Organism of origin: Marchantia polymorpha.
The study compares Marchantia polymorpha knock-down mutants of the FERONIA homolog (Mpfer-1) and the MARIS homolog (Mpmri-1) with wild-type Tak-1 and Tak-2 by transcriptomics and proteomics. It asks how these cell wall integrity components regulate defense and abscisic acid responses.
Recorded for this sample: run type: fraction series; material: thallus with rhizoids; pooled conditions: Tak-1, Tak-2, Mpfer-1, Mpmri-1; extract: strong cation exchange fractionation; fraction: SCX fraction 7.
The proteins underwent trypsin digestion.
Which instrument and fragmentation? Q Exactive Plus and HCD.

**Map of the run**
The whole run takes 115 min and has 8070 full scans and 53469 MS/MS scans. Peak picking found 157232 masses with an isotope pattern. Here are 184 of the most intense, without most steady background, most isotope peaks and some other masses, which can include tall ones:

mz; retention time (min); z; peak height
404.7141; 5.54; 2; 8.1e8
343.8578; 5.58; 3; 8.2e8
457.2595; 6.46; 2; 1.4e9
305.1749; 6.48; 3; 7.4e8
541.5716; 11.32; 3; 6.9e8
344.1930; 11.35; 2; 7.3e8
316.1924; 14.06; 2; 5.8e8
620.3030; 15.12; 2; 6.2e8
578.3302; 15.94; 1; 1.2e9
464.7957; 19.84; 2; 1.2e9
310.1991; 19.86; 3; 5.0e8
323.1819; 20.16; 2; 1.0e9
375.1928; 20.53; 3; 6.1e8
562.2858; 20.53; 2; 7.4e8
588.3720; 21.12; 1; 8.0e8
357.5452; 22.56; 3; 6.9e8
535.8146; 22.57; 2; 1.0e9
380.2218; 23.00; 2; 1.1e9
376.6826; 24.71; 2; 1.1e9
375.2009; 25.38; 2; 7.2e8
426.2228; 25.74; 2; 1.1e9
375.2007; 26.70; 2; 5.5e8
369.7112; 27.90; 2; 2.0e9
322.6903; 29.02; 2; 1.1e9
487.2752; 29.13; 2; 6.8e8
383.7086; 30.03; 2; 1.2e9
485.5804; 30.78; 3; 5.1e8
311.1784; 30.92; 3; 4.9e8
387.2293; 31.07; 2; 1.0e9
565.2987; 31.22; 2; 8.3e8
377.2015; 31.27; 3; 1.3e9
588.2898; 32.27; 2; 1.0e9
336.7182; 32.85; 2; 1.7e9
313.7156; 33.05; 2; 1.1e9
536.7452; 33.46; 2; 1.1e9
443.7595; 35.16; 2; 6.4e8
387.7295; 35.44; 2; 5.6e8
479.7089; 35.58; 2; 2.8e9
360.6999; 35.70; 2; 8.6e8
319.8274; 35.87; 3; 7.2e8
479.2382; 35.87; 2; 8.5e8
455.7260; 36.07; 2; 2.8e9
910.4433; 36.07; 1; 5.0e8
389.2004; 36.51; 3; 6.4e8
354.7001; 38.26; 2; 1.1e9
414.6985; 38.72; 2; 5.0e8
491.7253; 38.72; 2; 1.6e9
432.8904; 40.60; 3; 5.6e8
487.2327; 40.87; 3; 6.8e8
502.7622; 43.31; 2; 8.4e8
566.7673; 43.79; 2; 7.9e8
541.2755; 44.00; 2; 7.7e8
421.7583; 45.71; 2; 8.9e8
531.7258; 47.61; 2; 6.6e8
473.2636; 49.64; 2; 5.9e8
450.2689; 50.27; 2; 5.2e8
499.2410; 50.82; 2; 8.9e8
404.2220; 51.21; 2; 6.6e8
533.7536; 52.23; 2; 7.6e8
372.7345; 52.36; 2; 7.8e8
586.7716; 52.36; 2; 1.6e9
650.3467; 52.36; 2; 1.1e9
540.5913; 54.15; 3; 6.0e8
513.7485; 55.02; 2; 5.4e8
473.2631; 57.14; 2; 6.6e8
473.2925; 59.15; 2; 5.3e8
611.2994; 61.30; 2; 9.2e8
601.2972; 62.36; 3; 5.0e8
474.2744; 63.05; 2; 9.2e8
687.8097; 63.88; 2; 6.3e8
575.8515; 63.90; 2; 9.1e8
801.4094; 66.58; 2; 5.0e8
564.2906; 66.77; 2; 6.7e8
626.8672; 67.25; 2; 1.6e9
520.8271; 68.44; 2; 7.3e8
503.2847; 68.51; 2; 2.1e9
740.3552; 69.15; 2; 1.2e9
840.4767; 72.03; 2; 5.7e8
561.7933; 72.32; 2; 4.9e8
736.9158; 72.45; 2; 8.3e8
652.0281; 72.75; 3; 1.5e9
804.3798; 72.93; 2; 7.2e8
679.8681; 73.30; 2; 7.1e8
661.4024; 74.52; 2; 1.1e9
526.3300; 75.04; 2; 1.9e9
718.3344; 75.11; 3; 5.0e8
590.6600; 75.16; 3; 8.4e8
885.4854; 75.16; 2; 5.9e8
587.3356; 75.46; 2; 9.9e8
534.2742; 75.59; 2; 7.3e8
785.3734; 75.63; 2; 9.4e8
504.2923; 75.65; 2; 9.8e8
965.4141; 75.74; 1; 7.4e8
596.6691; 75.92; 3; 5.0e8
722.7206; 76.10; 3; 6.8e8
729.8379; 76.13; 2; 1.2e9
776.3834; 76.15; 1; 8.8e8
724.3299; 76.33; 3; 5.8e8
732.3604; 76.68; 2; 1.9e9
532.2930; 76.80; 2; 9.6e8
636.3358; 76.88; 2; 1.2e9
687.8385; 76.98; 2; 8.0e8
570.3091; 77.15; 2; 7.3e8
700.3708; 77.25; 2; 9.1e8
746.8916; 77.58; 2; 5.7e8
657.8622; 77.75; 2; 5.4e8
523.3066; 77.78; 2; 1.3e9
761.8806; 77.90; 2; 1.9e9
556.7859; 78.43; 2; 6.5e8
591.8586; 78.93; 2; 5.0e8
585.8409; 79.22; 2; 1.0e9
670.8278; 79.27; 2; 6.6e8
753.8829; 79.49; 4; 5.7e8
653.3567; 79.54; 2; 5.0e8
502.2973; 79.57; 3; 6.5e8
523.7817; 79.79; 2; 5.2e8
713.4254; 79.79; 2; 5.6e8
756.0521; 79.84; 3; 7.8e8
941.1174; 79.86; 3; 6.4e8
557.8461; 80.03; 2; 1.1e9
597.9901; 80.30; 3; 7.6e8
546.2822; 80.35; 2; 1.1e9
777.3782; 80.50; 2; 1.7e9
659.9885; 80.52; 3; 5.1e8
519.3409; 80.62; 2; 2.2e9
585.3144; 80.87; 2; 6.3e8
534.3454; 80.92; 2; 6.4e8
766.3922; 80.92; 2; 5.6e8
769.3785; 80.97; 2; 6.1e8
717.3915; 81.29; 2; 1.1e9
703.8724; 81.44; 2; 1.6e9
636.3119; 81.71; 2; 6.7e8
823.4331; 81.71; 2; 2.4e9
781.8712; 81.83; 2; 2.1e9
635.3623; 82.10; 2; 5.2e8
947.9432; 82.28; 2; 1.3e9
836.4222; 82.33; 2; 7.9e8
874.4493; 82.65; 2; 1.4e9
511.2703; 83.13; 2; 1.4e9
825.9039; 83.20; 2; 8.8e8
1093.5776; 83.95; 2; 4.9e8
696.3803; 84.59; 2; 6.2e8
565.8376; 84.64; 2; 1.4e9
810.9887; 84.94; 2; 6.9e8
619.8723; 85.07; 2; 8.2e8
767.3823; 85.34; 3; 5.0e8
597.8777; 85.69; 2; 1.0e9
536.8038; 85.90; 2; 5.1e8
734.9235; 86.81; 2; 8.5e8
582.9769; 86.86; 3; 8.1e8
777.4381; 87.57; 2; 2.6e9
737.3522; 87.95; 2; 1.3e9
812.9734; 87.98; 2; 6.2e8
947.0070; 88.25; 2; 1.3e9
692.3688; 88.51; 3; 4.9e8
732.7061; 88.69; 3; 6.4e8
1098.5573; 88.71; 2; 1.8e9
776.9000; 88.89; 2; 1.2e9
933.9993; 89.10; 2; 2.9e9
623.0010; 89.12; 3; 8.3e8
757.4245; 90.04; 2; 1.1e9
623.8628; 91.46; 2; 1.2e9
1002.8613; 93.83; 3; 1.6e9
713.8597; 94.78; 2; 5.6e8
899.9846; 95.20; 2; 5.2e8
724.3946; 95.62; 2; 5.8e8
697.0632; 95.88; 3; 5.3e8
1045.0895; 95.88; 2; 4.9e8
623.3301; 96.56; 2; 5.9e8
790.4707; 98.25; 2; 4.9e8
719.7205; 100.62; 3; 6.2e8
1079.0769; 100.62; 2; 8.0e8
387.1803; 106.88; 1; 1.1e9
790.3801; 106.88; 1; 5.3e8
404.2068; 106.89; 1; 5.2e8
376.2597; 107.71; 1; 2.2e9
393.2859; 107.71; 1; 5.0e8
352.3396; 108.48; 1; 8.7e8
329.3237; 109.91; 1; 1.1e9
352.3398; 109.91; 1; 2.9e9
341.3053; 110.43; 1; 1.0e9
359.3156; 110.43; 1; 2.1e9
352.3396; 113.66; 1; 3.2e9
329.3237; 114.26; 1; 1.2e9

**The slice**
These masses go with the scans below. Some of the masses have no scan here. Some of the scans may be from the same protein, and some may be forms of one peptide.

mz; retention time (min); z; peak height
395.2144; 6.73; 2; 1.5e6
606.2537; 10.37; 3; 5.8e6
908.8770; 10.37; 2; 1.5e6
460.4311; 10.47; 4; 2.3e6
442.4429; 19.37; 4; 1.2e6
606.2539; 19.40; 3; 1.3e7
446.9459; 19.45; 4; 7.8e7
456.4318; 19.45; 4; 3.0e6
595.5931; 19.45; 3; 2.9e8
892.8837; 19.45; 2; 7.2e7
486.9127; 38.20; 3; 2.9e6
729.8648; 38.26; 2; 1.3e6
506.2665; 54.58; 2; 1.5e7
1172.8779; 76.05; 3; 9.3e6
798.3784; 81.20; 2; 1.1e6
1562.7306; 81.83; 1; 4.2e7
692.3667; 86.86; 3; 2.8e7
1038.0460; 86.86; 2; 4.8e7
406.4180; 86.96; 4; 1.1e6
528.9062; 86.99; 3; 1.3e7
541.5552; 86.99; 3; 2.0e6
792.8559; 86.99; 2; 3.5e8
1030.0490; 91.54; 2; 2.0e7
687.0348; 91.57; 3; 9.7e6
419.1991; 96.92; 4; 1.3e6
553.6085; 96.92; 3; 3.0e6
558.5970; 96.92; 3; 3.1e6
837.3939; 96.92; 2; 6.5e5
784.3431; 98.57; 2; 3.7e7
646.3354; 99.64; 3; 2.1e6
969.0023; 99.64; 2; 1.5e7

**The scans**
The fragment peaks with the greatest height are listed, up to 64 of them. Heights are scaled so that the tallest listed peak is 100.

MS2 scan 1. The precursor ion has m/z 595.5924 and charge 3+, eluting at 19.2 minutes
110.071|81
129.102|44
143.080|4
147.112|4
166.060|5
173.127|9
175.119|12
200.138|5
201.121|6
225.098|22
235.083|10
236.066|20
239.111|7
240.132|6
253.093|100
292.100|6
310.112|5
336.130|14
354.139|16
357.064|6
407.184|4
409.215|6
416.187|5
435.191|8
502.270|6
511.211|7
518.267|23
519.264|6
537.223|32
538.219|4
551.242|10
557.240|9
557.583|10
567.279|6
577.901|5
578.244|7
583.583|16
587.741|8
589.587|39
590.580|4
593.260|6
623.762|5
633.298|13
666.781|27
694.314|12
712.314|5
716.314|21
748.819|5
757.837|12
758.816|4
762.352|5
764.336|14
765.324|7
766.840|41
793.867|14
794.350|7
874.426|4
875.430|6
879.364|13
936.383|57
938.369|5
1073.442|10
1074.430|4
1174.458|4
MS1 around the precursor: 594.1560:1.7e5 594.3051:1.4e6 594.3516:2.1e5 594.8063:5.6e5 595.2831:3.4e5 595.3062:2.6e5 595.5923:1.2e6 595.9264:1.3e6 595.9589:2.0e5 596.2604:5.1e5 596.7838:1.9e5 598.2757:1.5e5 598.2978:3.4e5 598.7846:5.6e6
Possible identities: {"DHTVSATHGDMDQNTR": "99%"}
From: RNA helicase (AXG93_3661s1020, A0A176VKJ8)
Annotated peaks:
  110.07 imm(H)
  173.13 internal TV-CO
  175.12 y1
  201.12 internal TV
  225.10 a2
  235.08 b2-H2O
  239.11 internal HT
  253.09 b2
  310.11 internal HGD
  336.13 b3-H2O
  354.14 b3
  416.19 b8-H2O^2
  518.27 y4
  537.22 y9^2
  587.74 y10^2
  589.59 parent-H2O^3
  593.26 b6-H2O
  633.30 y5
  666.78 y12^2
  694.31 b7-H2O
  716.31 y13^2
  757.84 y14-H2O^2
  764.34 y6
  766.84 y14^2
  879.36 y7
  936.38 y8
  1073.44 y9

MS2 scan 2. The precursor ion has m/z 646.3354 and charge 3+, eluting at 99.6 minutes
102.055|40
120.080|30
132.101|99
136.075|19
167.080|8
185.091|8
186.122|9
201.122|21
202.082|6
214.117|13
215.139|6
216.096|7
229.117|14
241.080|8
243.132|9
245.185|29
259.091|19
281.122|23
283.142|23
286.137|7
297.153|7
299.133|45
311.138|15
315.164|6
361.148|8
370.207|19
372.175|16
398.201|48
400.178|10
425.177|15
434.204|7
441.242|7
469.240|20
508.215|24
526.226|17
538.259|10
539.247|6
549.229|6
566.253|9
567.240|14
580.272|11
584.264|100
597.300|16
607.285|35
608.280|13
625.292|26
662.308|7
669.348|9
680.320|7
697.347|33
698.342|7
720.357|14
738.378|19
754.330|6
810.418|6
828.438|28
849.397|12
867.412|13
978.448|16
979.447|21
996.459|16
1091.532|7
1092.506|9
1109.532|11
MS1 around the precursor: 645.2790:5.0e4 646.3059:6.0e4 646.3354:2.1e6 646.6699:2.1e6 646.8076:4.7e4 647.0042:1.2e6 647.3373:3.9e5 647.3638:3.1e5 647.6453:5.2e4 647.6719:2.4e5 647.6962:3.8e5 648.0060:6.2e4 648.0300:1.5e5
Possible identities: {"FYNTVIEELPSNVADLL": "99%"}
From: RNA helicase (AXG93_3661s1020, A0A176VKJ8)
Annotated peaks:
  102.06 imm(E)
  120.08 imm(F)
  132.10 y1
  136.08 imm(Y)
  167.08 internal PS-H2O
  185.09 internal PS
  186.12 internal NV-CO
  201.12 internal TV
  202.08 internal SN
  214.12 internal NV
  215.14 internal IE-CO
  216.10 internal NT
  229.12 internal DL
  241.08 internal EE-H2O
  243.13 internal IE
  245.19 y2
  259.09 internal EE
  281.12 internal PSN-H2O
  283.14 a2
  286.14 internal VAD
  297.15 internal NTV-H2O
  299.13 internal PSN
  311.14 b2
  315.16 internal NTV
  372.18 internal IEE
  398.20 internal PSNV
  400.18 internal NVAD
  425.18 b3
  469.24 internal PSNVA
  508.22 b4-H2O
  526.23 b4
  584.26 internal PSNVAD
  597.30 a5
  607.29 b5-H2O
  625.29 b5
  720.36 b6-H2O
  738.38 b6
  810.42 y8-H2O
  828.44 y8
  849.40 b7-H2O
  867.41 b7
  978.45 b8-H2O
  979.45 b8-NH3
  996.46 b8
  1091.53 b9-H2O
  1092.51 b9-NH3
  1109.53 b9

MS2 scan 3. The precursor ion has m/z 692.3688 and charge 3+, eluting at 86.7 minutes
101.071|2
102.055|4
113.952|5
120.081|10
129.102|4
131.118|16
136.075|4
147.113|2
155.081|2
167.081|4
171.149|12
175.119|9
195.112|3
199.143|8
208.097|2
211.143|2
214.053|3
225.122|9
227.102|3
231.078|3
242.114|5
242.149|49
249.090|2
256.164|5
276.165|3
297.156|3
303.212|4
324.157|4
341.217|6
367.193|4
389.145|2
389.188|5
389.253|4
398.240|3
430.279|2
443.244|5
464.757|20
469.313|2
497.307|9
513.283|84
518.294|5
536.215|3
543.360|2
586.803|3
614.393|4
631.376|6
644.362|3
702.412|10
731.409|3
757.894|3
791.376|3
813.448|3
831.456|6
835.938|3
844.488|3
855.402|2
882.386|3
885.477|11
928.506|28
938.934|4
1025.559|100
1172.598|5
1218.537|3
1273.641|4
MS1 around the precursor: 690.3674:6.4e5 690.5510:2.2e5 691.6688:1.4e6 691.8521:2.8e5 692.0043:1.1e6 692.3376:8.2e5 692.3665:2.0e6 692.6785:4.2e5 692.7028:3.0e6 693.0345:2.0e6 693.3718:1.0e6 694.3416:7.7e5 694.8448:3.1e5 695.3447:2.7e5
Possible identities: {"LQVGVFSATM(+15.99)PPEALEITR": "99%"}
From: RNA helicase (AXG93_3661s1020, A0A176VKJ8)
Annotated peaks:
  101.07 imm(Q)
  102.06 imm(E)
  120.08 imm(F)
  175.12 y1
  195.11 internal PP
  225.12 b2-NH3
  227.10 internal PE
  231.08 internal TM(+15.99)-H2O
  242.15 b2
  249.09 internal TM(+15.99)
  256.16 internal VGV
  276.17 y2
  324.16 internal PPE
  341.22 b3
  389.25 y3
  398.24 b4
  464.76 y8^2
  469.31 a5
  497.31 b5
  513.28 y9^2
  518.29 y4
  586.80 y10^2
  631.38 y5
  702.41 y6
  731.41 b7
  813.45 y7-H2O
  831.46 y7
  885.48 b9-H2O
  928.51 y8
  1025.56 y9
  1172.60 y10
  1273.64 y11

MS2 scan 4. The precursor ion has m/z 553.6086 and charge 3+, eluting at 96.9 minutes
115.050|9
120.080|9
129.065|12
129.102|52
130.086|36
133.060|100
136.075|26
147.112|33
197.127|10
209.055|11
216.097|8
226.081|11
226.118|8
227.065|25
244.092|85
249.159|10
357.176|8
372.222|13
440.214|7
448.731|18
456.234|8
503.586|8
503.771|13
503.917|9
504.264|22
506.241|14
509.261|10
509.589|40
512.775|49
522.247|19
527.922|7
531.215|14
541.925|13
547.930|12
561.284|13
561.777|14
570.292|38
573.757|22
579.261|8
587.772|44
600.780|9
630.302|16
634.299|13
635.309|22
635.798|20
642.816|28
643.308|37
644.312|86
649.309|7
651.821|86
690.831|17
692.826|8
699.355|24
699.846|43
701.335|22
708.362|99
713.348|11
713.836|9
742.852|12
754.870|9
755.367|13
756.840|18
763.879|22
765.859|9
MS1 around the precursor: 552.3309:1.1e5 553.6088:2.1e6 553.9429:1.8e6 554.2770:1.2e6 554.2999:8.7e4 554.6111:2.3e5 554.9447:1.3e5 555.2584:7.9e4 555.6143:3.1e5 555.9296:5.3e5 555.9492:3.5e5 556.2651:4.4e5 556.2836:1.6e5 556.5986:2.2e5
Possible identities: unknown

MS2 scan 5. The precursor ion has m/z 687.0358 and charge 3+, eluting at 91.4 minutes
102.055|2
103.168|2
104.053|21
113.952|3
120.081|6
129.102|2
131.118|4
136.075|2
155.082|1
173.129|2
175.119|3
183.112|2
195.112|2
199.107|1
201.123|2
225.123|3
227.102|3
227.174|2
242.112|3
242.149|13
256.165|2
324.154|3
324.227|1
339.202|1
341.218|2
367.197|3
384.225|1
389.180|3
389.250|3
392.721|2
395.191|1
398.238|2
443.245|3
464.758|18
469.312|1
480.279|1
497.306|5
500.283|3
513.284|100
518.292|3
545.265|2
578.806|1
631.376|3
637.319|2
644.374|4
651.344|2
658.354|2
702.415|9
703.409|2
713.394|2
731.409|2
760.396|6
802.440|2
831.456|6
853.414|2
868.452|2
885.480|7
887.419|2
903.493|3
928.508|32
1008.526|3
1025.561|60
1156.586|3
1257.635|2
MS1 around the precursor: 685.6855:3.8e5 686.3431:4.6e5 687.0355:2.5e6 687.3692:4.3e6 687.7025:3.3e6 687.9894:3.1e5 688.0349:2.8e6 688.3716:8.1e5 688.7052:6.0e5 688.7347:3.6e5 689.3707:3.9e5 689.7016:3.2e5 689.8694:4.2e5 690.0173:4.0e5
Relative to scan 3, the neutral mass is about 16.00 Da lighter. The peaks in common include scan 3's y4, y5, y6, y7, y8, y8^2, y9 and y9^2. Moved by the same mass, divided by the ion's charge: that scan's y10^2 to 578.81.
Possible identities: {"LQVGVFSATMPPEALEITR": "99%"}
From: RNA helicase (AXG93_3661s1020, A0A176VKJ8)
Annotated peaks:
  102.06 imm(E)
  104.05 imm(M)
  120.08 imm(F)
  175.12 y1
  195.11 internal PP
  199.11 internal PE-CO
  225.12 b2-NH3
  227.10 internal PE
  242.15 b2
  256.17 internal VGV
  324.15 internal PPE
  341.22 b3
  384.23 internal QVGV
  389.25 y3
  395.19 internal PPEA
  398.24 b4
  464.76 y8^2
  469.31 a5
  480.28 b5-NH3
  497.31 b5
  500.28 y4-H2O
  513.28 y9^2
  518.29 y4
  578.81 y10^2
  631.38 y5
  637.32 internal PPEALE
  644.37 b6
  702.42 y6
  703.41 a7
  713.39 b7-H2O
  731.41 b7
  802.44 b8
  831.46 y7
  885.48 b9-H2O
  903.49 b9
  928.51 y8
  1008.53 y9-NH3
  1025.56 y9

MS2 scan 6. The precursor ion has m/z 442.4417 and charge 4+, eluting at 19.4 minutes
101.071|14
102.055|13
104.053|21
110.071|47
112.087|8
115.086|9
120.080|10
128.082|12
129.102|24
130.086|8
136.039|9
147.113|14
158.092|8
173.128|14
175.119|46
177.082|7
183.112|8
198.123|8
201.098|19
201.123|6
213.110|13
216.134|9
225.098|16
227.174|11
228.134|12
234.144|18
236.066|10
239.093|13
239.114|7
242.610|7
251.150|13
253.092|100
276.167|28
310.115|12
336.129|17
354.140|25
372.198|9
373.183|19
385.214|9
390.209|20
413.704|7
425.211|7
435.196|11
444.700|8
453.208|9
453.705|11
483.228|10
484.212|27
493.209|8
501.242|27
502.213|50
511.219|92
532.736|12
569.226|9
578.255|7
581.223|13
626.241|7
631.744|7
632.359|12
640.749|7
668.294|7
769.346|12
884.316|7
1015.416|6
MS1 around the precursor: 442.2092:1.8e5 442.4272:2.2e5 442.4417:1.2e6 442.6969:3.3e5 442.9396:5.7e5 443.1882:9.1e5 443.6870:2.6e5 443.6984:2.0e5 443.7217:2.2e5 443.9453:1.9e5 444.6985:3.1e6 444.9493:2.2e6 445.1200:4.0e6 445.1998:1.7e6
Possible identities: none found

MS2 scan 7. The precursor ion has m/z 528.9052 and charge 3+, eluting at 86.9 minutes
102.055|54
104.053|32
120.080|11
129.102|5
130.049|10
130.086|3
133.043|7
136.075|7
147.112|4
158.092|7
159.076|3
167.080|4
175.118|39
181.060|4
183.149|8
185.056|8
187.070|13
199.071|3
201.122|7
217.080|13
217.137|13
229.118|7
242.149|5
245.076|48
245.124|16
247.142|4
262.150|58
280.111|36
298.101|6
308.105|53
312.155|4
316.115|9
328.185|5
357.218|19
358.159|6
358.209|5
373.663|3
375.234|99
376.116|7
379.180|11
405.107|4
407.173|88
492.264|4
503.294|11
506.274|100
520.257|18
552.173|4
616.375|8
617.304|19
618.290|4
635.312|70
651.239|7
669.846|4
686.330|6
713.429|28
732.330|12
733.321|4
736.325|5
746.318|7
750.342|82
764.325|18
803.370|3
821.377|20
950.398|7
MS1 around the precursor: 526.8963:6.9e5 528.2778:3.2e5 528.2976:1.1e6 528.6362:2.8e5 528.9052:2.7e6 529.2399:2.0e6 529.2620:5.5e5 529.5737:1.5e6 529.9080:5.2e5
Possible identities: {"C(+57.02)FVLDEADEMLSR": "99%"}
From: RNA helicase (AXG93_3661s1020, A0A176VKJ8)
Annotated peaks:
  102.06 imm(E)
  104.05 imm(M)
  120.08 imm(F)
  133.04 a1
  158.09 y1-NH3
  159.08 internal AD-CO
  175.12 y1
  187.07 internal AD
  201.12 internal LS
  217.08 internal DE-CO
  229.12 internal LD
  245.08 internal DE
  245.12 y2-NH3
  247.14 internal FV
  262.15 y2
  280.11 a2
  298.10 internal DEA-H2O
  308.11 b2
  316.12 internal DEA
  328.19 internal VLD
  358.16 internal LDE
  358.21 y3-NH3
  375.23 y3
  376.12 internal DEM
  379.18 a3
  407.17 b3
  492.26 a4
  506.27 y4
  520.26 b4
  617.30 y5-H2O
  618.29 y5-NH3
  635.31 y5
  732.33 y6-H2O
  733.32 y6-NH3
  736.33 a6
  746.32 b6-H2O
  750.34 y6
  764.33 b6
  803.37 y7-H2O
  821.38 y7

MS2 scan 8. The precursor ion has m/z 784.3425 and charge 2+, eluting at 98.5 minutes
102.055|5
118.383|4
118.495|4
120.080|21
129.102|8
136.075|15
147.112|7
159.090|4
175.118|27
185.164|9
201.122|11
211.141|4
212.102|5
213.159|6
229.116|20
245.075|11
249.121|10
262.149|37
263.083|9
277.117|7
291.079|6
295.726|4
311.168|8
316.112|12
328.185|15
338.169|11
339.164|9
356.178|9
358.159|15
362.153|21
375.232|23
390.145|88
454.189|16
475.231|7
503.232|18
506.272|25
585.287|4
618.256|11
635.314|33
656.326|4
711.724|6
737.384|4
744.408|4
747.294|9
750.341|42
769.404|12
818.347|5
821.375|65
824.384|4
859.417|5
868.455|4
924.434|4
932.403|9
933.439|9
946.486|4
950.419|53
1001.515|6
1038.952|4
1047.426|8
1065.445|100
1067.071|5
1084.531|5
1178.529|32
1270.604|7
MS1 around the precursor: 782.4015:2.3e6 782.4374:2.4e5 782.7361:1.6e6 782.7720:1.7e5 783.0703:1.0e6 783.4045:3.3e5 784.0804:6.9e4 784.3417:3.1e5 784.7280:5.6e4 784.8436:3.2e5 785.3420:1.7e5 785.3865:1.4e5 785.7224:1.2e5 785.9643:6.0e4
Against scan 7, the neutral mass is about 17.02 Da lighter. The peaks in common include that scan's y1, y2, y3, y4, y5, y6 and y7. Shifted by that mass: that scan's b2 to 291.08, b3 to 390.15, b4 to 503.23, b6 to 747.29.
Possible identities: {"C(+39.99)FVLDEADEMLSR": "75%", "another sequence or form": "25%"}
From: RNA helicase (AXG93_3661s1020, A0A176VKJ8), if the peptide is right
Annotated peaks:
  102.06 imm(E)
  120.08 imm(F)
  175.12 y1
  185.16 internal VL-CO
  201.12 internal LS
  213.16 internal VL
  229.12 internal LD
  245.08 internal DE
  262.15 y2
  263.08 a2
  291.08 b2
  316.11 internal DEA
  328.19 internal VLD
  358.16 internal LDE
  362.15 a3
  375.23 y3
  390.15 b3
  475.23 a4
  503.23 b4
  506.27 y4
  618.26 b5
  635.31 y5
  747.29 b6
  750.34 y6
  821.38 y7
  932.40 y8-H2O
  950.42 y8
  1047.43 y9-H2O
  1065.45 y9
  1178.53 y10

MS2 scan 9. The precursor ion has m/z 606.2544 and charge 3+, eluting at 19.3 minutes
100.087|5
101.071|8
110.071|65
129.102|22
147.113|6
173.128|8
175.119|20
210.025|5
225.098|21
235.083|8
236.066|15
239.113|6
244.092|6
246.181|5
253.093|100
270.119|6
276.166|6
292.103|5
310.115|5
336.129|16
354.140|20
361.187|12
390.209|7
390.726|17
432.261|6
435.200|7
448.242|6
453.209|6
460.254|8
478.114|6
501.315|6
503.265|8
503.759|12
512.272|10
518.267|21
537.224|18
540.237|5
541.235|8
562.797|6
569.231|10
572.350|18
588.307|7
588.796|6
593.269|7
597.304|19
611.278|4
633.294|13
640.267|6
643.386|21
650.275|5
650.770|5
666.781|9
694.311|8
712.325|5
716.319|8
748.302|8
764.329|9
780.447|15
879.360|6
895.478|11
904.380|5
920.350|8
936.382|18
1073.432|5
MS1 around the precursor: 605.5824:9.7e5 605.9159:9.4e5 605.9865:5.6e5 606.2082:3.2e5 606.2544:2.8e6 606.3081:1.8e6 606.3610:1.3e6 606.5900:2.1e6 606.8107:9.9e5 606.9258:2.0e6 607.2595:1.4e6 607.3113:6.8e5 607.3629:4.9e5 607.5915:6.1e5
Relative to scan 1, this peptide measures about 31.99 Da heavier. Shared peaks include scan 1's b2, b3, y1, y4 and y5.
Possible identities: {"DHTVSATH(+15.99)GDM(+15.99)DQNTR": "70%", "another sequence or form": "30%"}
From: RNA helicase (AXG93_3661s1020, A0A176VKJ8), if the peptide is right
Annotated peaks:
  101.07 imm(Q)
  110.07 imm(H)
  175.12 y1
  225.10 a2
  235.08 b2-H2O
  239.11 internal HT
  244.09 internal DQ
  253.09 b2
  276.17 y2
  336.13 b3-H2O
  354.14 b3
  390.21 y3
  435.20 b4-H2O
  453.21 b4
  518.27 y4
  540.24 b5
  593.27 b6-H2O
  611.28 b6
  633.29 y5
  694.31 b7-H2O
  712.33 b7

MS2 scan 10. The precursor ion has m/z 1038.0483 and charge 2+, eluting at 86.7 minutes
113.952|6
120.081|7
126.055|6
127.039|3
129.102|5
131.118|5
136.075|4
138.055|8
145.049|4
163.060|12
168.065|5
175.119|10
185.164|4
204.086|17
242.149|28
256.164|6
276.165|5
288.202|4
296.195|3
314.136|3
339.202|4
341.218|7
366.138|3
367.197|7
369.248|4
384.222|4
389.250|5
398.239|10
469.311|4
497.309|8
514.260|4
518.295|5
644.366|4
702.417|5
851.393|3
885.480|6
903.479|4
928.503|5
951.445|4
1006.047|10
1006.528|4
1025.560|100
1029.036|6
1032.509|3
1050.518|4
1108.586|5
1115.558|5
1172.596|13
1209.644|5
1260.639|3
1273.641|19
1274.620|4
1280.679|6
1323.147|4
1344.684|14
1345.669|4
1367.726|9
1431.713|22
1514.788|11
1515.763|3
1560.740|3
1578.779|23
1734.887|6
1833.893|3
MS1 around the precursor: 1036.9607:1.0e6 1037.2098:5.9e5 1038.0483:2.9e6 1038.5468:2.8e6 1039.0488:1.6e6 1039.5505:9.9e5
Same neutral mass as scan 3, in a different charge state and at about the same time. The peaks in common include scan 3's y2, y3, y4, y6, y8, y9, y10 and y11.
Possible identities: {"LQVGVFSATM(+15.99)PPEALEITR": "99%"}
From: RNA helicase (AXG93_3661s1020, A0A176VKJ8)
Annotated peaks:
  120.08 imm(F)
  175.12 y1
  242.15 b2
  256.16 internal VGV
  276.17 y2
  341.22 b3
  384.22 internal QVGV
  389.25 y3
  398.24 b4
  469.31 a5
  497.31 b5
  518.30 y4
  702.42 y6
  885.48 b9-H2O
  928.50 y8
  1006.05 parent-CH4SO^2
  1025.56 y9
  1029.04 parent-H2O^2
  1032.51 b10-H2O
  1050.52 b10
  1172.60 y10
  1209.64 y11-CH4SO
  1273.64 y11
  1280.68 y12-CH4SO
  1344.68 y12
  1431.71 y13
  1514.79 y14-CH4SO
  1578.78 y14

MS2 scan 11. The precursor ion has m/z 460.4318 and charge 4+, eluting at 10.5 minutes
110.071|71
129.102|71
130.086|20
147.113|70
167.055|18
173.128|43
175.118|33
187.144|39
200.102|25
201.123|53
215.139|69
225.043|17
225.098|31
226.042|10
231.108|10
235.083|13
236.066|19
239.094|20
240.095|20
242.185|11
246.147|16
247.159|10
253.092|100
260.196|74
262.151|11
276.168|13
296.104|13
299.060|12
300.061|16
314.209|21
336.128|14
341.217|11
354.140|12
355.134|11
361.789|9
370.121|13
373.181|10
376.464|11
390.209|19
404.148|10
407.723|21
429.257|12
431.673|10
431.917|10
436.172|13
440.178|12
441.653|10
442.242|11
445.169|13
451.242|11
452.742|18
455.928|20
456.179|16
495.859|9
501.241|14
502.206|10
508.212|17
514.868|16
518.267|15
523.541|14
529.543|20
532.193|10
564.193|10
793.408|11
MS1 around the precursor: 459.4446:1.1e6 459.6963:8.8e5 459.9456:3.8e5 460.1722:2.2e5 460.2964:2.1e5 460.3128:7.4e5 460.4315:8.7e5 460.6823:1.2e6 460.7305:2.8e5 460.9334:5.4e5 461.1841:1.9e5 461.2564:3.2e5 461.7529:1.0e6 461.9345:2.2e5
Against scan 1, this peptide measures about 53.94 Da heavier. Recurring here: scan 1's b2, b3, y1 and y4. Shifted by that mass, divided by the ion's charge: scan 1's y9^2 to 564.19.
Possible identities: {"DHTVSATHGDM(+15.99)DQNTR with a calcium ion in place of two protons (+37.947 Da); the site is not settled": "85%", "DHTVSATH(+15.99)GDMDQNTR + a calcium ion in place of two protons (+37.947 Da) (site open)": "5%"}
The doubt is over which residue is modified.
From: RNA helicase (AXG93_3661s1020, A0A176VKJ8)
Annotated peaks, assuming the first:
  110.07 imm(H)
  175.12 y1
  225.10 a2
  235.08 b2-H2O
  253.09 b2
  276.17 y2
  336.13 y5^2
  354.14 b3
  373.18 y3-NH3
  376.46 y9^3
  390.21 y3
  431.67 y15^4
  455.93 parent-H2O^4
  456.18 parent-H2O^4 iso1
  495.86 y13^3
  501.24 y4-NH3
  518.27 y4
  529.54 y14^3
  532.19 y9-CH4SO^2
  564.19 y9^2

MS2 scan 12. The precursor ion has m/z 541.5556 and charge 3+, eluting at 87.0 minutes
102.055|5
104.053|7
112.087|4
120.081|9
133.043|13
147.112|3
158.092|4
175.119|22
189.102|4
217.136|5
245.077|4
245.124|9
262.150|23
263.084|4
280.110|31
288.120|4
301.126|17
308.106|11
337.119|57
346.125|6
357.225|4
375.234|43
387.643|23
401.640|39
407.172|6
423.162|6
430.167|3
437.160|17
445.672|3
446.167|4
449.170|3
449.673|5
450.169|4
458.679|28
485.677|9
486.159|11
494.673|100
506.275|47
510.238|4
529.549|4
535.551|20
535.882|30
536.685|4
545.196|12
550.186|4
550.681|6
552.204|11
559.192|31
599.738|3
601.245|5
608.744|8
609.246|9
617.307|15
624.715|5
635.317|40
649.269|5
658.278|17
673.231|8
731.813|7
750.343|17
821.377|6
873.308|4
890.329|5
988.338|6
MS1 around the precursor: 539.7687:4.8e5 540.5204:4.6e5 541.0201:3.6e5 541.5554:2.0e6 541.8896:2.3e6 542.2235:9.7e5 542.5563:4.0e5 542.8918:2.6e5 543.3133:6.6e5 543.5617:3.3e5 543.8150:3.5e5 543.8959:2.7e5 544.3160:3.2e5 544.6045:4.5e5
Against scan 7, this peptide measures about 37.95 Da heavier. Shared peaks include that scan's b3, y1, y2, y3, y4, y5, y6 and y7.
Possible identities: {"C(+57.02)FVLDEADEMLSR, carrying a calcium ion in place of two protons (+37.947 Da) at an undetermined site": "90%"}
From: RNA helicase (AXG93_3661s1020, A0A176VKJ8)
Annotated peaks:
  102.06 imm(E)
  104.05 imm(M)
  112.09 imm(R-NH3)
  120.08 imm(F)
  133.04 a1
  158.09 y1-NH3
  175.12 y1
  245.08 internal DE
  245.12 y2-NH3
  262.15 y2
  280.11 a2
  308.11 b2
  357.23 y3-H2O
  375.23 y3
  407.17 b3
  506.28 y4
  535.55 parent-H2O^3
  535.88 parent-NH3^3
  552.20 y9^2
  599.74 y10-H2O^2
  608.74 y10^2
  609.25 y10^2 iso1
  617.31 y5-H2O
  635.32 y5
  649.27 y11-H2O^2
  658.28 y11^2
  673.23 b5
  731.81 y12^2
  750.34 y6
  821.38 y7
  873.31 b7
  988.34 b8

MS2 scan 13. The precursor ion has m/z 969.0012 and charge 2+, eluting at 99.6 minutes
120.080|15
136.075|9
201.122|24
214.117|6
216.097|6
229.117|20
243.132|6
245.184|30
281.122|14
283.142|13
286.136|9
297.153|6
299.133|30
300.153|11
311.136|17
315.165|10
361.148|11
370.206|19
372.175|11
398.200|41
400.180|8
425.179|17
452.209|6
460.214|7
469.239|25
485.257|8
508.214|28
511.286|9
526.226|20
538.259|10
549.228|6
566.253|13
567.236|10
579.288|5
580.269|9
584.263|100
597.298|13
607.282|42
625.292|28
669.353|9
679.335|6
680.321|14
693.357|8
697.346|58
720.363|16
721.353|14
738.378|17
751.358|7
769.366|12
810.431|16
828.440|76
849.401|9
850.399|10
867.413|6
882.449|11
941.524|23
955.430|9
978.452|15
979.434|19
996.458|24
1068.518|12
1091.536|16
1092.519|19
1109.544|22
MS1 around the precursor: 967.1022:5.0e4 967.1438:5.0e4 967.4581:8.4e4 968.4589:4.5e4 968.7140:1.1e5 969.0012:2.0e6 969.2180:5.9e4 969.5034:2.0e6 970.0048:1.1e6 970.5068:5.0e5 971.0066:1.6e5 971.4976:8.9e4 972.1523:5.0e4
The same neutral mass as scan 2, at another charge and at about the same time. Shared peaks include scan 2's b4, b5, b6, b7, b8, b9, y2 and y8.
Possible identities: {"FYNTVIEELPSNVADLL": "99%"}
From: RNA helicase (AXG93_3661s1020, A0A176VKJ8)
Annotated peaks:
  120.08 imm(F)
  136.08 imm(Y)
  201.12 internal TV
  214.12 internal NV
  216.10 internal NT
  229.12 internal DL
  243.13 internal IE
  245.18 y2
  281.12 internal PSN-H2O
  283.14 a2
  286.14 internal VAD
  297.15 internal NTV-H2O
  299.13 internal PSN
  300.15 internal ADL
  311.14 b2
  315.17 internal NTV
  372.18 internal IEE
  398.20 internal PSNV
  400.18 internal NVAD
  425.18 b3
  469.24 internal PSNVA
  485.26 internal IEEL
  508.21 b4-H2O
  526.23 b4
  584.26 internal PSNVAD
  597.30 a5
  607.28 b5-H2O
  625.29 b5
  720.36 b6-H2O
  721.35 b6-NH3
  738.38 b6
  810.43 y8-H2O
  828.44 y8
  849.40 b7-H2O
  850.40 b7-NH3
  867.41 b7
  941.52 y9
  978.45 b8-H2O
  979.43 b8-NH3
  996.46 b8
  1091.54 b9-H2O
  1092.52 b9-NH3
  1109.54 b9

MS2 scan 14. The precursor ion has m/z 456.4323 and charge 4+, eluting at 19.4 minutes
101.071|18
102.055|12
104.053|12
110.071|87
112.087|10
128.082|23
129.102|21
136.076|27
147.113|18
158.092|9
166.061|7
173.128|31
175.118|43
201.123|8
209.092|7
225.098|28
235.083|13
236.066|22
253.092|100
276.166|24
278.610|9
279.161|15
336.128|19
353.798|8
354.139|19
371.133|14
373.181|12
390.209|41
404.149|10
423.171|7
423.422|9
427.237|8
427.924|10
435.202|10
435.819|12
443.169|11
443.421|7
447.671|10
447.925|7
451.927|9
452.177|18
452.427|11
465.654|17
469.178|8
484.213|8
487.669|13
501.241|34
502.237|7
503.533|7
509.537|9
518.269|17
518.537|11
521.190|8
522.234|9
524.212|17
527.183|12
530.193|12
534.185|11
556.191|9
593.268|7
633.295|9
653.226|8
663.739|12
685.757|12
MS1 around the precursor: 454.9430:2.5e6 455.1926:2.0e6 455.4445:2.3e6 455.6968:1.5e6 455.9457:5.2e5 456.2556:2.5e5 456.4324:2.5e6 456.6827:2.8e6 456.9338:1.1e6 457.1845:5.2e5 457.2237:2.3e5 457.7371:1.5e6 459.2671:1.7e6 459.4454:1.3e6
Possible identities: unidentified

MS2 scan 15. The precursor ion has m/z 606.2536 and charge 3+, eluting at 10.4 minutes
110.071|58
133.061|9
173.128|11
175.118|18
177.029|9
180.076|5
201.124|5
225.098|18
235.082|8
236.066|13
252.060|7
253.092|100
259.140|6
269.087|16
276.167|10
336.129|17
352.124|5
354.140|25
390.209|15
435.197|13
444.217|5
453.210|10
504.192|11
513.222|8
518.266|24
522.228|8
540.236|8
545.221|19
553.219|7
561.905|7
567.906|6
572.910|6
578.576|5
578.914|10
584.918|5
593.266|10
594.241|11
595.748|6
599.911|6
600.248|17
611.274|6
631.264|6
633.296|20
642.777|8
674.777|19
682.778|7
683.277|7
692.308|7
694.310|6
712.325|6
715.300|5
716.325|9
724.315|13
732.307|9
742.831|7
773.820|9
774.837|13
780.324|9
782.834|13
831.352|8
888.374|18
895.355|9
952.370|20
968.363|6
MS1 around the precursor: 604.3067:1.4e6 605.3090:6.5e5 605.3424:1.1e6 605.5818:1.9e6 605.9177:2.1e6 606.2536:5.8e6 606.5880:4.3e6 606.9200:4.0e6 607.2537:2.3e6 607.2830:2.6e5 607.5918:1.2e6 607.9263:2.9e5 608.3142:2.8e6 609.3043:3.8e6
Relative to scan 1, the neutral mass is about 31.98 Da heavier. Recurring here: that scan's b2, b3, y1, y4 and y5. Moved by the same mass, divided by the ion's charge: scan 1's y8 to 968.36, y9^2 to 553.22, y12^2 to 682.78, y13^2 to 732.31, y14^2 to 782.83.
Possible identities: {"DHTVSATHGDM(+31.99)DQNTR": "85%", "another sequence or form": "15%"}
From: RNA helicase (AXG93_3661s1020, A0A176VKJ8)
Annotated peaks:
  110.07 imm(H)
  173.13 internal TV-CO
  175.12 y1
  201.12 internal TV
  225.10 a2
  235.08 b2-H2O
  253.09 b2
  259.14 y2-NH3
  276.17 y2
  336.13 b3-H2O
  354.14 b3
  390.21 y3
  435.20 b4-H2O
  453.21 b4
  518.27 y4
  522.23 b5-H2O
  540.24 b5
  553.22 y9^2
  593.27 b6-H2O
  600.25 parent-H2O^3
  611.27 b6
  633.30 y5
  682.78 y12^2
  683.28 y12^2 iso1
  694.31 b7-H2O
  712.33 b7
  732.31 y13^2
  782.83 y14^2
  968.36 y8

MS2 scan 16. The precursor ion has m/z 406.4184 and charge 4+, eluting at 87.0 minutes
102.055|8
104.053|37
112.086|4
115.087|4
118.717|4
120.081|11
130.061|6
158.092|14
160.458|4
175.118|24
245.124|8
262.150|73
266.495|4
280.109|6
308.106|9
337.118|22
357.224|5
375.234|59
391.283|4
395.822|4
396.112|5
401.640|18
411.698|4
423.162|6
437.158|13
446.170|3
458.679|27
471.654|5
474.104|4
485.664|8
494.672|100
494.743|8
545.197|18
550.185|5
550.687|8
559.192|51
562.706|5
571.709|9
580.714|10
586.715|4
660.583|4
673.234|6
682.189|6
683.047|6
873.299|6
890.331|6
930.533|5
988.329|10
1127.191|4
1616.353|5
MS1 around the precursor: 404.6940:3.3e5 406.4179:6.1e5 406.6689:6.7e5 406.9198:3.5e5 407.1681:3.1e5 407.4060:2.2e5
The same neutral mass as scan 12, at another charge and at about the same time. Shared peaks include that scan's b2, b5, b8, y1, y2 and y3.
Possible identities: {"C(+57.02)FVLDEADEMLSR and a calcium ion in place of two protons (+37.947 Da), position not fixed by the fragments": "90%"}
From: RNA helicase (AXG93_3661s1020, A0A176VKJ8)
Annotated peaks:
  102.06 imm(E)
  104.05 imm(M)
  112.09 imm(R-NH3)
  120.08 imm(F)
  158.09 y1-NH3
  175.12 y1
  245.12 y2-NH3
  262.15 y2
  280.11 a2
  308.11 b2
  357.22 y3-H2O
  375.23 y3
  673.23 b5
  988.33 b8

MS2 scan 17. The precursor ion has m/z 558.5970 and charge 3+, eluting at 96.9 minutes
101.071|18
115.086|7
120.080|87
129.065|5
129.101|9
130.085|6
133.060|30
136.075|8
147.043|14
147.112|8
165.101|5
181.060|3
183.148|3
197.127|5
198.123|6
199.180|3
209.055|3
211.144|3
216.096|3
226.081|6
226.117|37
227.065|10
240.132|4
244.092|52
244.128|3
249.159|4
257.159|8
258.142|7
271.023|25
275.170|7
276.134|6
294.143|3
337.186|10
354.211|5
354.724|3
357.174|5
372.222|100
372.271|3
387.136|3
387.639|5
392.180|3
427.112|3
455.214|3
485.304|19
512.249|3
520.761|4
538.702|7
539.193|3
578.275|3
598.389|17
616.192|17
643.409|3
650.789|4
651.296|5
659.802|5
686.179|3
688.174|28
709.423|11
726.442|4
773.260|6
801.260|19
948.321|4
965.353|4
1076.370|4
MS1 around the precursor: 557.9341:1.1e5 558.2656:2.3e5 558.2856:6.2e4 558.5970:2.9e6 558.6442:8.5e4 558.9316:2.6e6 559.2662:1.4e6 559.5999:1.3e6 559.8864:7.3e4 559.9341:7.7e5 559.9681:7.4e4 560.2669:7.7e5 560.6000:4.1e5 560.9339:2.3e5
Possible identities: {"DQIYDIFQLLPQK plus an iron(III) ion in place of three protons (+52.911 Da), site not determined": "90%"}
From: RNA helicase (AXG93_3661s1020, A0A176VKJ8)
Annotated peaks:
  101.07 imm(Q)
  120.08 imm(F)
  129.10 y1-H2O
  130.09 y1-NH3
  136.08 imm(Y)
  147.11 y1
  183.15 internal LP-CO
  198.12 internal PQ-CO
  211.14 internal LP
  216.10 a2
  226.08 b2-H2O
  226.12 internal PQ
  227.07 b2-NH3
  244.09 b2
  257.16 y2-H2O
  258.14 y2-NH3
  275.17 y2
  276.13 internal FQ
  354.21 y3-H2O
  357.17 b3
  372.22 y3
  485.30 y4
  598.39 y5
  650.79 y10-NH3^2
  651.30 y10-NH3^2 iso1
  688.17 b5
  709.42 y6-NH3
  726.44 y6
  773.26 a6
  801.26 b6
  948.32 b7

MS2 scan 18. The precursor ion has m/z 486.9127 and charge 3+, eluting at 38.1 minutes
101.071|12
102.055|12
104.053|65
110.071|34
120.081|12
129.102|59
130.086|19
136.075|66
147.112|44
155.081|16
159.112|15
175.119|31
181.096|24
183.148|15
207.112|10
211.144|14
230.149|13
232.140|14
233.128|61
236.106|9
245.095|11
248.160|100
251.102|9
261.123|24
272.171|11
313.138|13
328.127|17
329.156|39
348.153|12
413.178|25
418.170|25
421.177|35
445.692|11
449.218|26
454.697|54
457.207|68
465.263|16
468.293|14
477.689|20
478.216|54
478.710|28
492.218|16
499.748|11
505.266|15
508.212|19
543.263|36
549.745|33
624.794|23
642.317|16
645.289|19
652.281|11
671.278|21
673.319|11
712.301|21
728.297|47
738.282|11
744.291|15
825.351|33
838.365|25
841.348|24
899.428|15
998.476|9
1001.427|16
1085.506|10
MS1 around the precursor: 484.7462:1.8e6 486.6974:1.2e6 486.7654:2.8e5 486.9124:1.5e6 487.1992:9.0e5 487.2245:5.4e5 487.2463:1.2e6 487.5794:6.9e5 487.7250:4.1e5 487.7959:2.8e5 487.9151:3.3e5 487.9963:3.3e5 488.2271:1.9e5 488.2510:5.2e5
Possible identities: {"LPYSVEQHAADTK": "99%"}
From: Alpha-type protein kinase domain-containing protein (AXG93_1420s1030, A0A176VWR4)
Annotated peaks:
  101.07 imm(Q)
  102.06 imm(E)
  110.07 imm(H)
  129.10 y1-H2O
  130.09 y1-NH3
  136.08 imm(Y)
  147.11 y1
  183.15 a2
  211.14 b2
  230.15 y2-H2O
  248.16 y2
  348.15 internal PYS
  449.22 y12^3
  499.75 y9^2
  505.27 y5
  543.26 y10^2
  624.79 y11^2
  642.32 y6
  673.32 y12^2
  899.43 y8
  998.48 y9
  1085.51 y10

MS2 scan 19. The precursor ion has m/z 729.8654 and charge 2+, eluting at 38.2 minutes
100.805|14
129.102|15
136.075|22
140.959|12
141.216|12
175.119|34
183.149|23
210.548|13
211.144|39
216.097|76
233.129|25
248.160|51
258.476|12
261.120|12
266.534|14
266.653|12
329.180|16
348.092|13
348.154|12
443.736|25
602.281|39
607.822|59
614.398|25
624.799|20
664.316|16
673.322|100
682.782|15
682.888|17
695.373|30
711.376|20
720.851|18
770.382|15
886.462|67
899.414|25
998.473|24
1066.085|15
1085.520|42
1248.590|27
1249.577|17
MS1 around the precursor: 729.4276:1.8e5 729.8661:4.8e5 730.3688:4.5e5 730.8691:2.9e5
Same neutral mass as scan 18, at another charge and at about the same time. Shared peaks include scan 18's b2, y2, y8, y9, y10, y11^2 and y12^2.
Possible identities: {"LPYSVEQHAADTK": "99%"}
From: Alpha-type protein kinase domain-containing protein (AXG93_1420s1030, A0A176VWR4)
Annotated peaks:
  129.10 y1-H2O
  136.08 imm(Y)
  183.15 a2
  211.14 b2
  248.16 y2
  348.15 internal PYS
  624.80 y11^2
  664.32 y12-H2O^2
  673.32 y12^2
  720.85 parent-H2O^2
  770.38 y7
  899.41 y8
  998.47 y9
  1085.52 y10
  1248.59 y11

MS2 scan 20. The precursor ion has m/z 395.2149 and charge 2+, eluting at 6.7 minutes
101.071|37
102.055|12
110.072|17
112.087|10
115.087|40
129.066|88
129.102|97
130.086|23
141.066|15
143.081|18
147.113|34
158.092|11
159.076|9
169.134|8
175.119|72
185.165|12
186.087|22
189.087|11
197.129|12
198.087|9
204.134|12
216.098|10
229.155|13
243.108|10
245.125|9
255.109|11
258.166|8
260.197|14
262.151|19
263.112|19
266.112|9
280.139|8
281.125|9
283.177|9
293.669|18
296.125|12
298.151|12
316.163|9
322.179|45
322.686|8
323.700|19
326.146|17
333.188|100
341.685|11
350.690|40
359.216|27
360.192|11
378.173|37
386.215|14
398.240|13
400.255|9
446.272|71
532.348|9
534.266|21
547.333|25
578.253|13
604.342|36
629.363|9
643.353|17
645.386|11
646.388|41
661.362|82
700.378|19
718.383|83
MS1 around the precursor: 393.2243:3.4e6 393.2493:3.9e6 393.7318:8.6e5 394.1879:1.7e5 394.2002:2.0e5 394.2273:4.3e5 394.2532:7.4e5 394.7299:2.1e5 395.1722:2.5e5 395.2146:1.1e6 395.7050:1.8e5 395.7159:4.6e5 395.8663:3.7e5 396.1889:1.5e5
Possible identities: {"AGGGTIASR": "99%"}
From: K Homology domain-containing protein (AXG93_392s1400, A0A176WRQ4)
Annotated peaks:
  101.07 a2
  112.09 imm(R-NH3)
  129.07 b2
  141.07 internal GT-H2O
  158.09 a3
  159.08 internal GT
  175.12 y1
  186.09 b3
  198.09 internal GGT-H2O
  216.10 internal GGT
  243.11 b4
  245.13 y2-NH3
  262.15 y2
  293.67 y6-H2O^2
  316.16 y3-NH3
  322.18 y7-H2O^2
  326.15 b5-H2O
  333.19 y3
  350.69 y8-H2O^2
  446.27 y4
  604.34 y6
  643.35 y7-H2O
  661.36 y7
  700.38 y8-H2O
  718.38 y8

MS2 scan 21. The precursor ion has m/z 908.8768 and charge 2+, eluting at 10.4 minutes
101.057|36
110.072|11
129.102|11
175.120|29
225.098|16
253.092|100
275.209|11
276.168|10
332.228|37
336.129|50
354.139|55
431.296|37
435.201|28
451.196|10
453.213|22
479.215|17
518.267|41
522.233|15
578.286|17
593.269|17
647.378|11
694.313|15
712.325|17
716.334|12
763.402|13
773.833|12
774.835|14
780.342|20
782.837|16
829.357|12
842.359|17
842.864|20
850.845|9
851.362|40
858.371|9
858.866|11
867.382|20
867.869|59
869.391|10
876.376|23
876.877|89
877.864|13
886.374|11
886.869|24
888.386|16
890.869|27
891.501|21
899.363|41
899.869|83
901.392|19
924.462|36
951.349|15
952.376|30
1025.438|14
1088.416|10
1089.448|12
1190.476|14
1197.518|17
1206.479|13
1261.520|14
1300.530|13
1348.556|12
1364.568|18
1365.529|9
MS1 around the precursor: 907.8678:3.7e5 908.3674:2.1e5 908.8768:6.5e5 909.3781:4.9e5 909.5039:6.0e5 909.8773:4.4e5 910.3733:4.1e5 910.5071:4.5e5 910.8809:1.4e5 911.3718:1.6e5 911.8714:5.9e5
Compared with scan 11, this peptide measures about 21.96 Da lighter. The peaks in common include scan 11's b2, b3, y1, y2 and y4.
Possible identities: {"DHTVSATH(+15.99)GDM(+15.99)DQNTR": "75%", "another sequence or form": "25%"}
From: RNA helicase (AXG93_3661s1020, A0A176VKJ8), if the peptide is right
Annotated peaks:
  110.07 imm(H)
  175.12 y1
  225.10 a2
  253.09 b2
  276.17 y2
  336.13 b3-H2O
  354.14 b3
  435.20 b4-H2O
  453.21 b4
  518.27 y4
  522.23 b5-H2O
  593.27 b6-H2O
  694.31 b7-H2O
  712.33 b7
  716.33 y6-CH4SO
  773.83 y14-H2O^2
  780.34 y6
  782.84 y14^2
  842.36 y15-H2O^2
  842.86 y15-NH3^2
  851.36 y15^2
  876.88 parent-CH4SO^2
  888.39 y8-CH4SO
  899.87 parent-H2O^2
  952.38 y8
  1088.42 y9-NH3
  1206.48 y10
  1364.57 y12

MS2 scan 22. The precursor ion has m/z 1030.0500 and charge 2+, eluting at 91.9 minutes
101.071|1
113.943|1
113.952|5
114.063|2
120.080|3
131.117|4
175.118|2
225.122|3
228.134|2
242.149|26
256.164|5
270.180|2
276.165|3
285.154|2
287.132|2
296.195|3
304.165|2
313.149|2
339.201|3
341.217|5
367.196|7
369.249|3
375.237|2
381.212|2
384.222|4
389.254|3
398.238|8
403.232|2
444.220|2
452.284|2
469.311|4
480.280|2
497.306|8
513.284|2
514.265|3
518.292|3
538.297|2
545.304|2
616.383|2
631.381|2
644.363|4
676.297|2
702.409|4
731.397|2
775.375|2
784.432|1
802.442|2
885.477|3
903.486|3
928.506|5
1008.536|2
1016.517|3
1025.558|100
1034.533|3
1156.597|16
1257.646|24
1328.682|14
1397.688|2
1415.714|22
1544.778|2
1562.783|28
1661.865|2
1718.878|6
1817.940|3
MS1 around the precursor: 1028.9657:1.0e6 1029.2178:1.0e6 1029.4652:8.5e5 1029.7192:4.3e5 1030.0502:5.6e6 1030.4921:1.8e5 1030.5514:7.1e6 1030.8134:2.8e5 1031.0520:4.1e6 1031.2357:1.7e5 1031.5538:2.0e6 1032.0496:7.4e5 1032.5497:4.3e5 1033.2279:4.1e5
Same neutral mass as scan 5, in a different charge state. Shared peaks include that scan's y1, y3, y4, y5, y6, y8, y9 and y9^2.
Possible identities: {"LQVGVFSATMPPEALEITR": "99%"}
From: RNA helicase (AXG93_3661s1020, A0A176VKJ8)
Annotated peaks:
  101.07 imm(Q)
  120.08 imm(F)
  175.12 y1
  225.12 b2-NH3
  228.13 internal QV
  242.15 b2
  256.16 internal VGV
  276.17 y2
  285.15 internal QVG
  304.17 internal GVF
  341.22 b3
  381.21 b4-NH3
  384.22 internal QVGV
  389.25 y3
  398.24 b4
  403.23 internal VGVF
  469.31 a5
  480.28 b5-NH3
  497.31 b5
  513.28 y9^2
  518.29 y4
  631.38 y5
  702.41 y6
  784.43 b8-H2O
  802.44 b8
  885.48 b9-H2O
  903.49 b9
  928.51 y8
  1008.54 y9-NH3
  1016.52 b10-H2O
  1025.56 y9
  1034.53 b10
  1156.60 y10
  1257.65 y11
  1328.68 y12
  1415.71 y13
  1544.78 y14-H2O
  1562.78 y14
  1661.87 y15
  1718.88 y16
  1817.94 y17

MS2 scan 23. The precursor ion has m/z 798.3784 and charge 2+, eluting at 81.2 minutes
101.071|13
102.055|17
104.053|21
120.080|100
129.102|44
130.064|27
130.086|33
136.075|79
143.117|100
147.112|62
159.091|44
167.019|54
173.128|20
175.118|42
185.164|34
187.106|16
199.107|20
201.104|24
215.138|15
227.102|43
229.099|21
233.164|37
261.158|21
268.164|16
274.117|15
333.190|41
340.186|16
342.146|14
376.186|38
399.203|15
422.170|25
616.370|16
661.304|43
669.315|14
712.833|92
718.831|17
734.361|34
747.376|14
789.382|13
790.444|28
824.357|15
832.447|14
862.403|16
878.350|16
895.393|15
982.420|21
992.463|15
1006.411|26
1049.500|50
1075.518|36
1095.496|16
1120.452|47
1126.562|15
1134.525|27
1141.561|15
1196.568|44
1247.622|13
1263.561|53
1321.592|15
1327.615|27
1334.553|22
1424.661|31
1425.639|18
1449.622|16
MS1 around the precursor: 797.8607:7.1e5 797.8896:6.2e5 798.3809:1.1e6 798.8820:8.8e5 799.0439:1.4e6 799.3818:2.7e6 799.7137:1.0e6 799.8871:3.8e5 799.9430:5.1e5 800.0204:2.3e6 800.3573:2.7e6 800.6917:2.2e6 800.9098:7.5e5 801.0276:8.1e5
Possible identities: {"(-17.03)-QFYVNVDREEWK": "99%"}
From: RNA helicase (AXG93_3661s1020, A0A176VKJ8)
Annotated peaks:
  101.07 imm(Q)
  102.06 imm(E)
  120.08 imm(F)
  129.10 y1-H2O
  130.09 y1-NH3
  136.08 imm(Y)
  147.11 y1
  159.09 imm(W)
  333.19 y2
  422.17 b3
  669.32 y10^2
  734.36 b6
  747.38 y5
  789.38 parent-H2O^2
  862.40 y6
  1075.52 y8
  1134.53 b9
  1263.56 b10
  1449.62 b11

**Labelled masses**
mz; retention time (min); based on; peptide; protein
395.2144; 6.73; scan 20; AGGGTIASR; K Homology domain-containing protein (A0A176WRQ4)
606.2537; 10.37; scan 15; DHTVSATHGDM(+31.99)DQNTR; RNA helicase (A0A176VKJ8)
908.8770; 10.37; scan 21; DHTVSATH(+15.99)GDM(+15.99)DQNTR (uncertain); RNA helicase (A0A176VKJ8), if the peptide is right
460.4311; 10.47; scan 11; DHTVSATHGDM(+15.99)DQNTR + a calcium ion in place of two protons (+37.947 Da) (site open) (site uncertain); RNA helicase (A0A176VKJ8)
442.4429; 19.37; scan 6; unknown; -
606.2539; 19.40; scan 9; DHTVSATH(+15.99)GDM(+15.99)DQNTR (uncertain); RNA helicase (A0A176VKJ8), if the peptide is right
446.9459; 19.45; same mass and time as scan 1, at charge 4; DHTVSATHGDMDQNTR; RNA helicase (A0A176VKJ8)
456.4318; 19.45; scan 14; unknown; -
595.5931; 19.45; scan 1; DHTVSATHGDMDQNTR; RNA helicase (A0A176VKJ8)
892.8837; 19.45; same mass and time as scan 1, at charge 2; DHTVSATHGDMDQNTR; RNA helicase (A0A176VKJ8)
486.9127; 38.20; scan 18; LPYSVEQHAADTK; Alpha-type protein kinase domain-containing protein (A0A176VWR4)
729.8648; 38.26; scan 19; LPYSVEQHAADTK; Alpha-type protein kinase domain-containing protein (A0A176VWR4)
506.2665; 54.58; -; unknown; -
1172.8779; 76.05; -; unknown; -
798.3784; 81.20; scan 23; (-17.03)-QFYVNVDREEWK; RNA helicase (A0A176VKJ8)
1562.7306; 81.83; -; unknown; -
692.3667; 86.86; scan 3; LQVGVFSATM(+15.99)PPEALEITR; RNA helicase (A0A176VKJ8)
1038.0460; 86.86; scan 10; LQVGVFSATM(+15.99)PPEALEITR; RNA helicase (A0A176VKJ8)
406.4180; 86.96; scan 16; C(+57.02)FVLDEADEMLSR with a calcium ion in place of two protons (+37.947 Da) (unlocalised); RNA helicase (A0A176VKJ8)
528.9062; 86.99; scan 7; C(+57.02)FVLDEADEMLSR; RNA helicase (A0A176VKJ8)
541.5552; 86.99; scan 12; C(+57.02)FVLDEADEMLSR with a calcium ion in place of two protons (+37.947 Da); the site is not settled; RNA helicase (A0A176VKJ8)
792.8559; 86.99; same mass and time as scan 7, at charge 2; C(+57.02)FVLDEADEMLSR; RNA helicase (A0A176VKJ8)
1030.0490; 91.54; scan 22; LQVGVFSATMPPEALEITR; RNA helicase (A0A176VKJ8)
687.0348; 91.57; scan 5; LQVGVFSATMPPEALEITR; RNA helicase (A0A176VKJ8)
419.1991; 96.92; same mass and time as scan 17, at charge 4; DQIYDIFQLLPQK + an iron(III) ion in place of three protons (+52.911 Da) (site open); RNA helicase (A0A176VKJ8)
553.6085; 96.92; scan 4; unknown; -
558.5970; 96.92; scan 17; DQIYDIFQLLPQK with an iron(III) ion in place of three protons (+52.911 Da); the site is not settled; RNA helicase (A0A176VKJ8)
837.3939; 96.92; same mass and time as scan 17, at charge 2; DQIYDIFQLLPQK with an iron(III) ion in place of three protons (+52.911 Da) (unlocalised); RNA helicase (A0A176VKJ8)
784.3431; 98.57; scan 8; C(+39.99)FVLDEADEMLSR (uncertain); RNA helicase (A0A176VKJ8), if the peptide is right
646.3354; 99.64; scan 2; FYNTVIEELPSNVADLL; RNA helicase (A0A176VKJ8)
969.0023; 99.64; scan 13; FYNTVIEELPSNVADLL; RNA helicase (A0A176VKJ8)

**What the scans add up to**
- Scans 1, 2, 3, 5, 7, 10, 11, 12, 13, 15, 16, 17, 22 and 23: 6 peptides of RNA helicase (AXG93_3661s1020, A0A176VKJ8). These scans cover residues 233-245, 249-280, 303-314, 351-366 and 445-461 of its 461 residues. Scans 8, 9 and 21 may belong here too.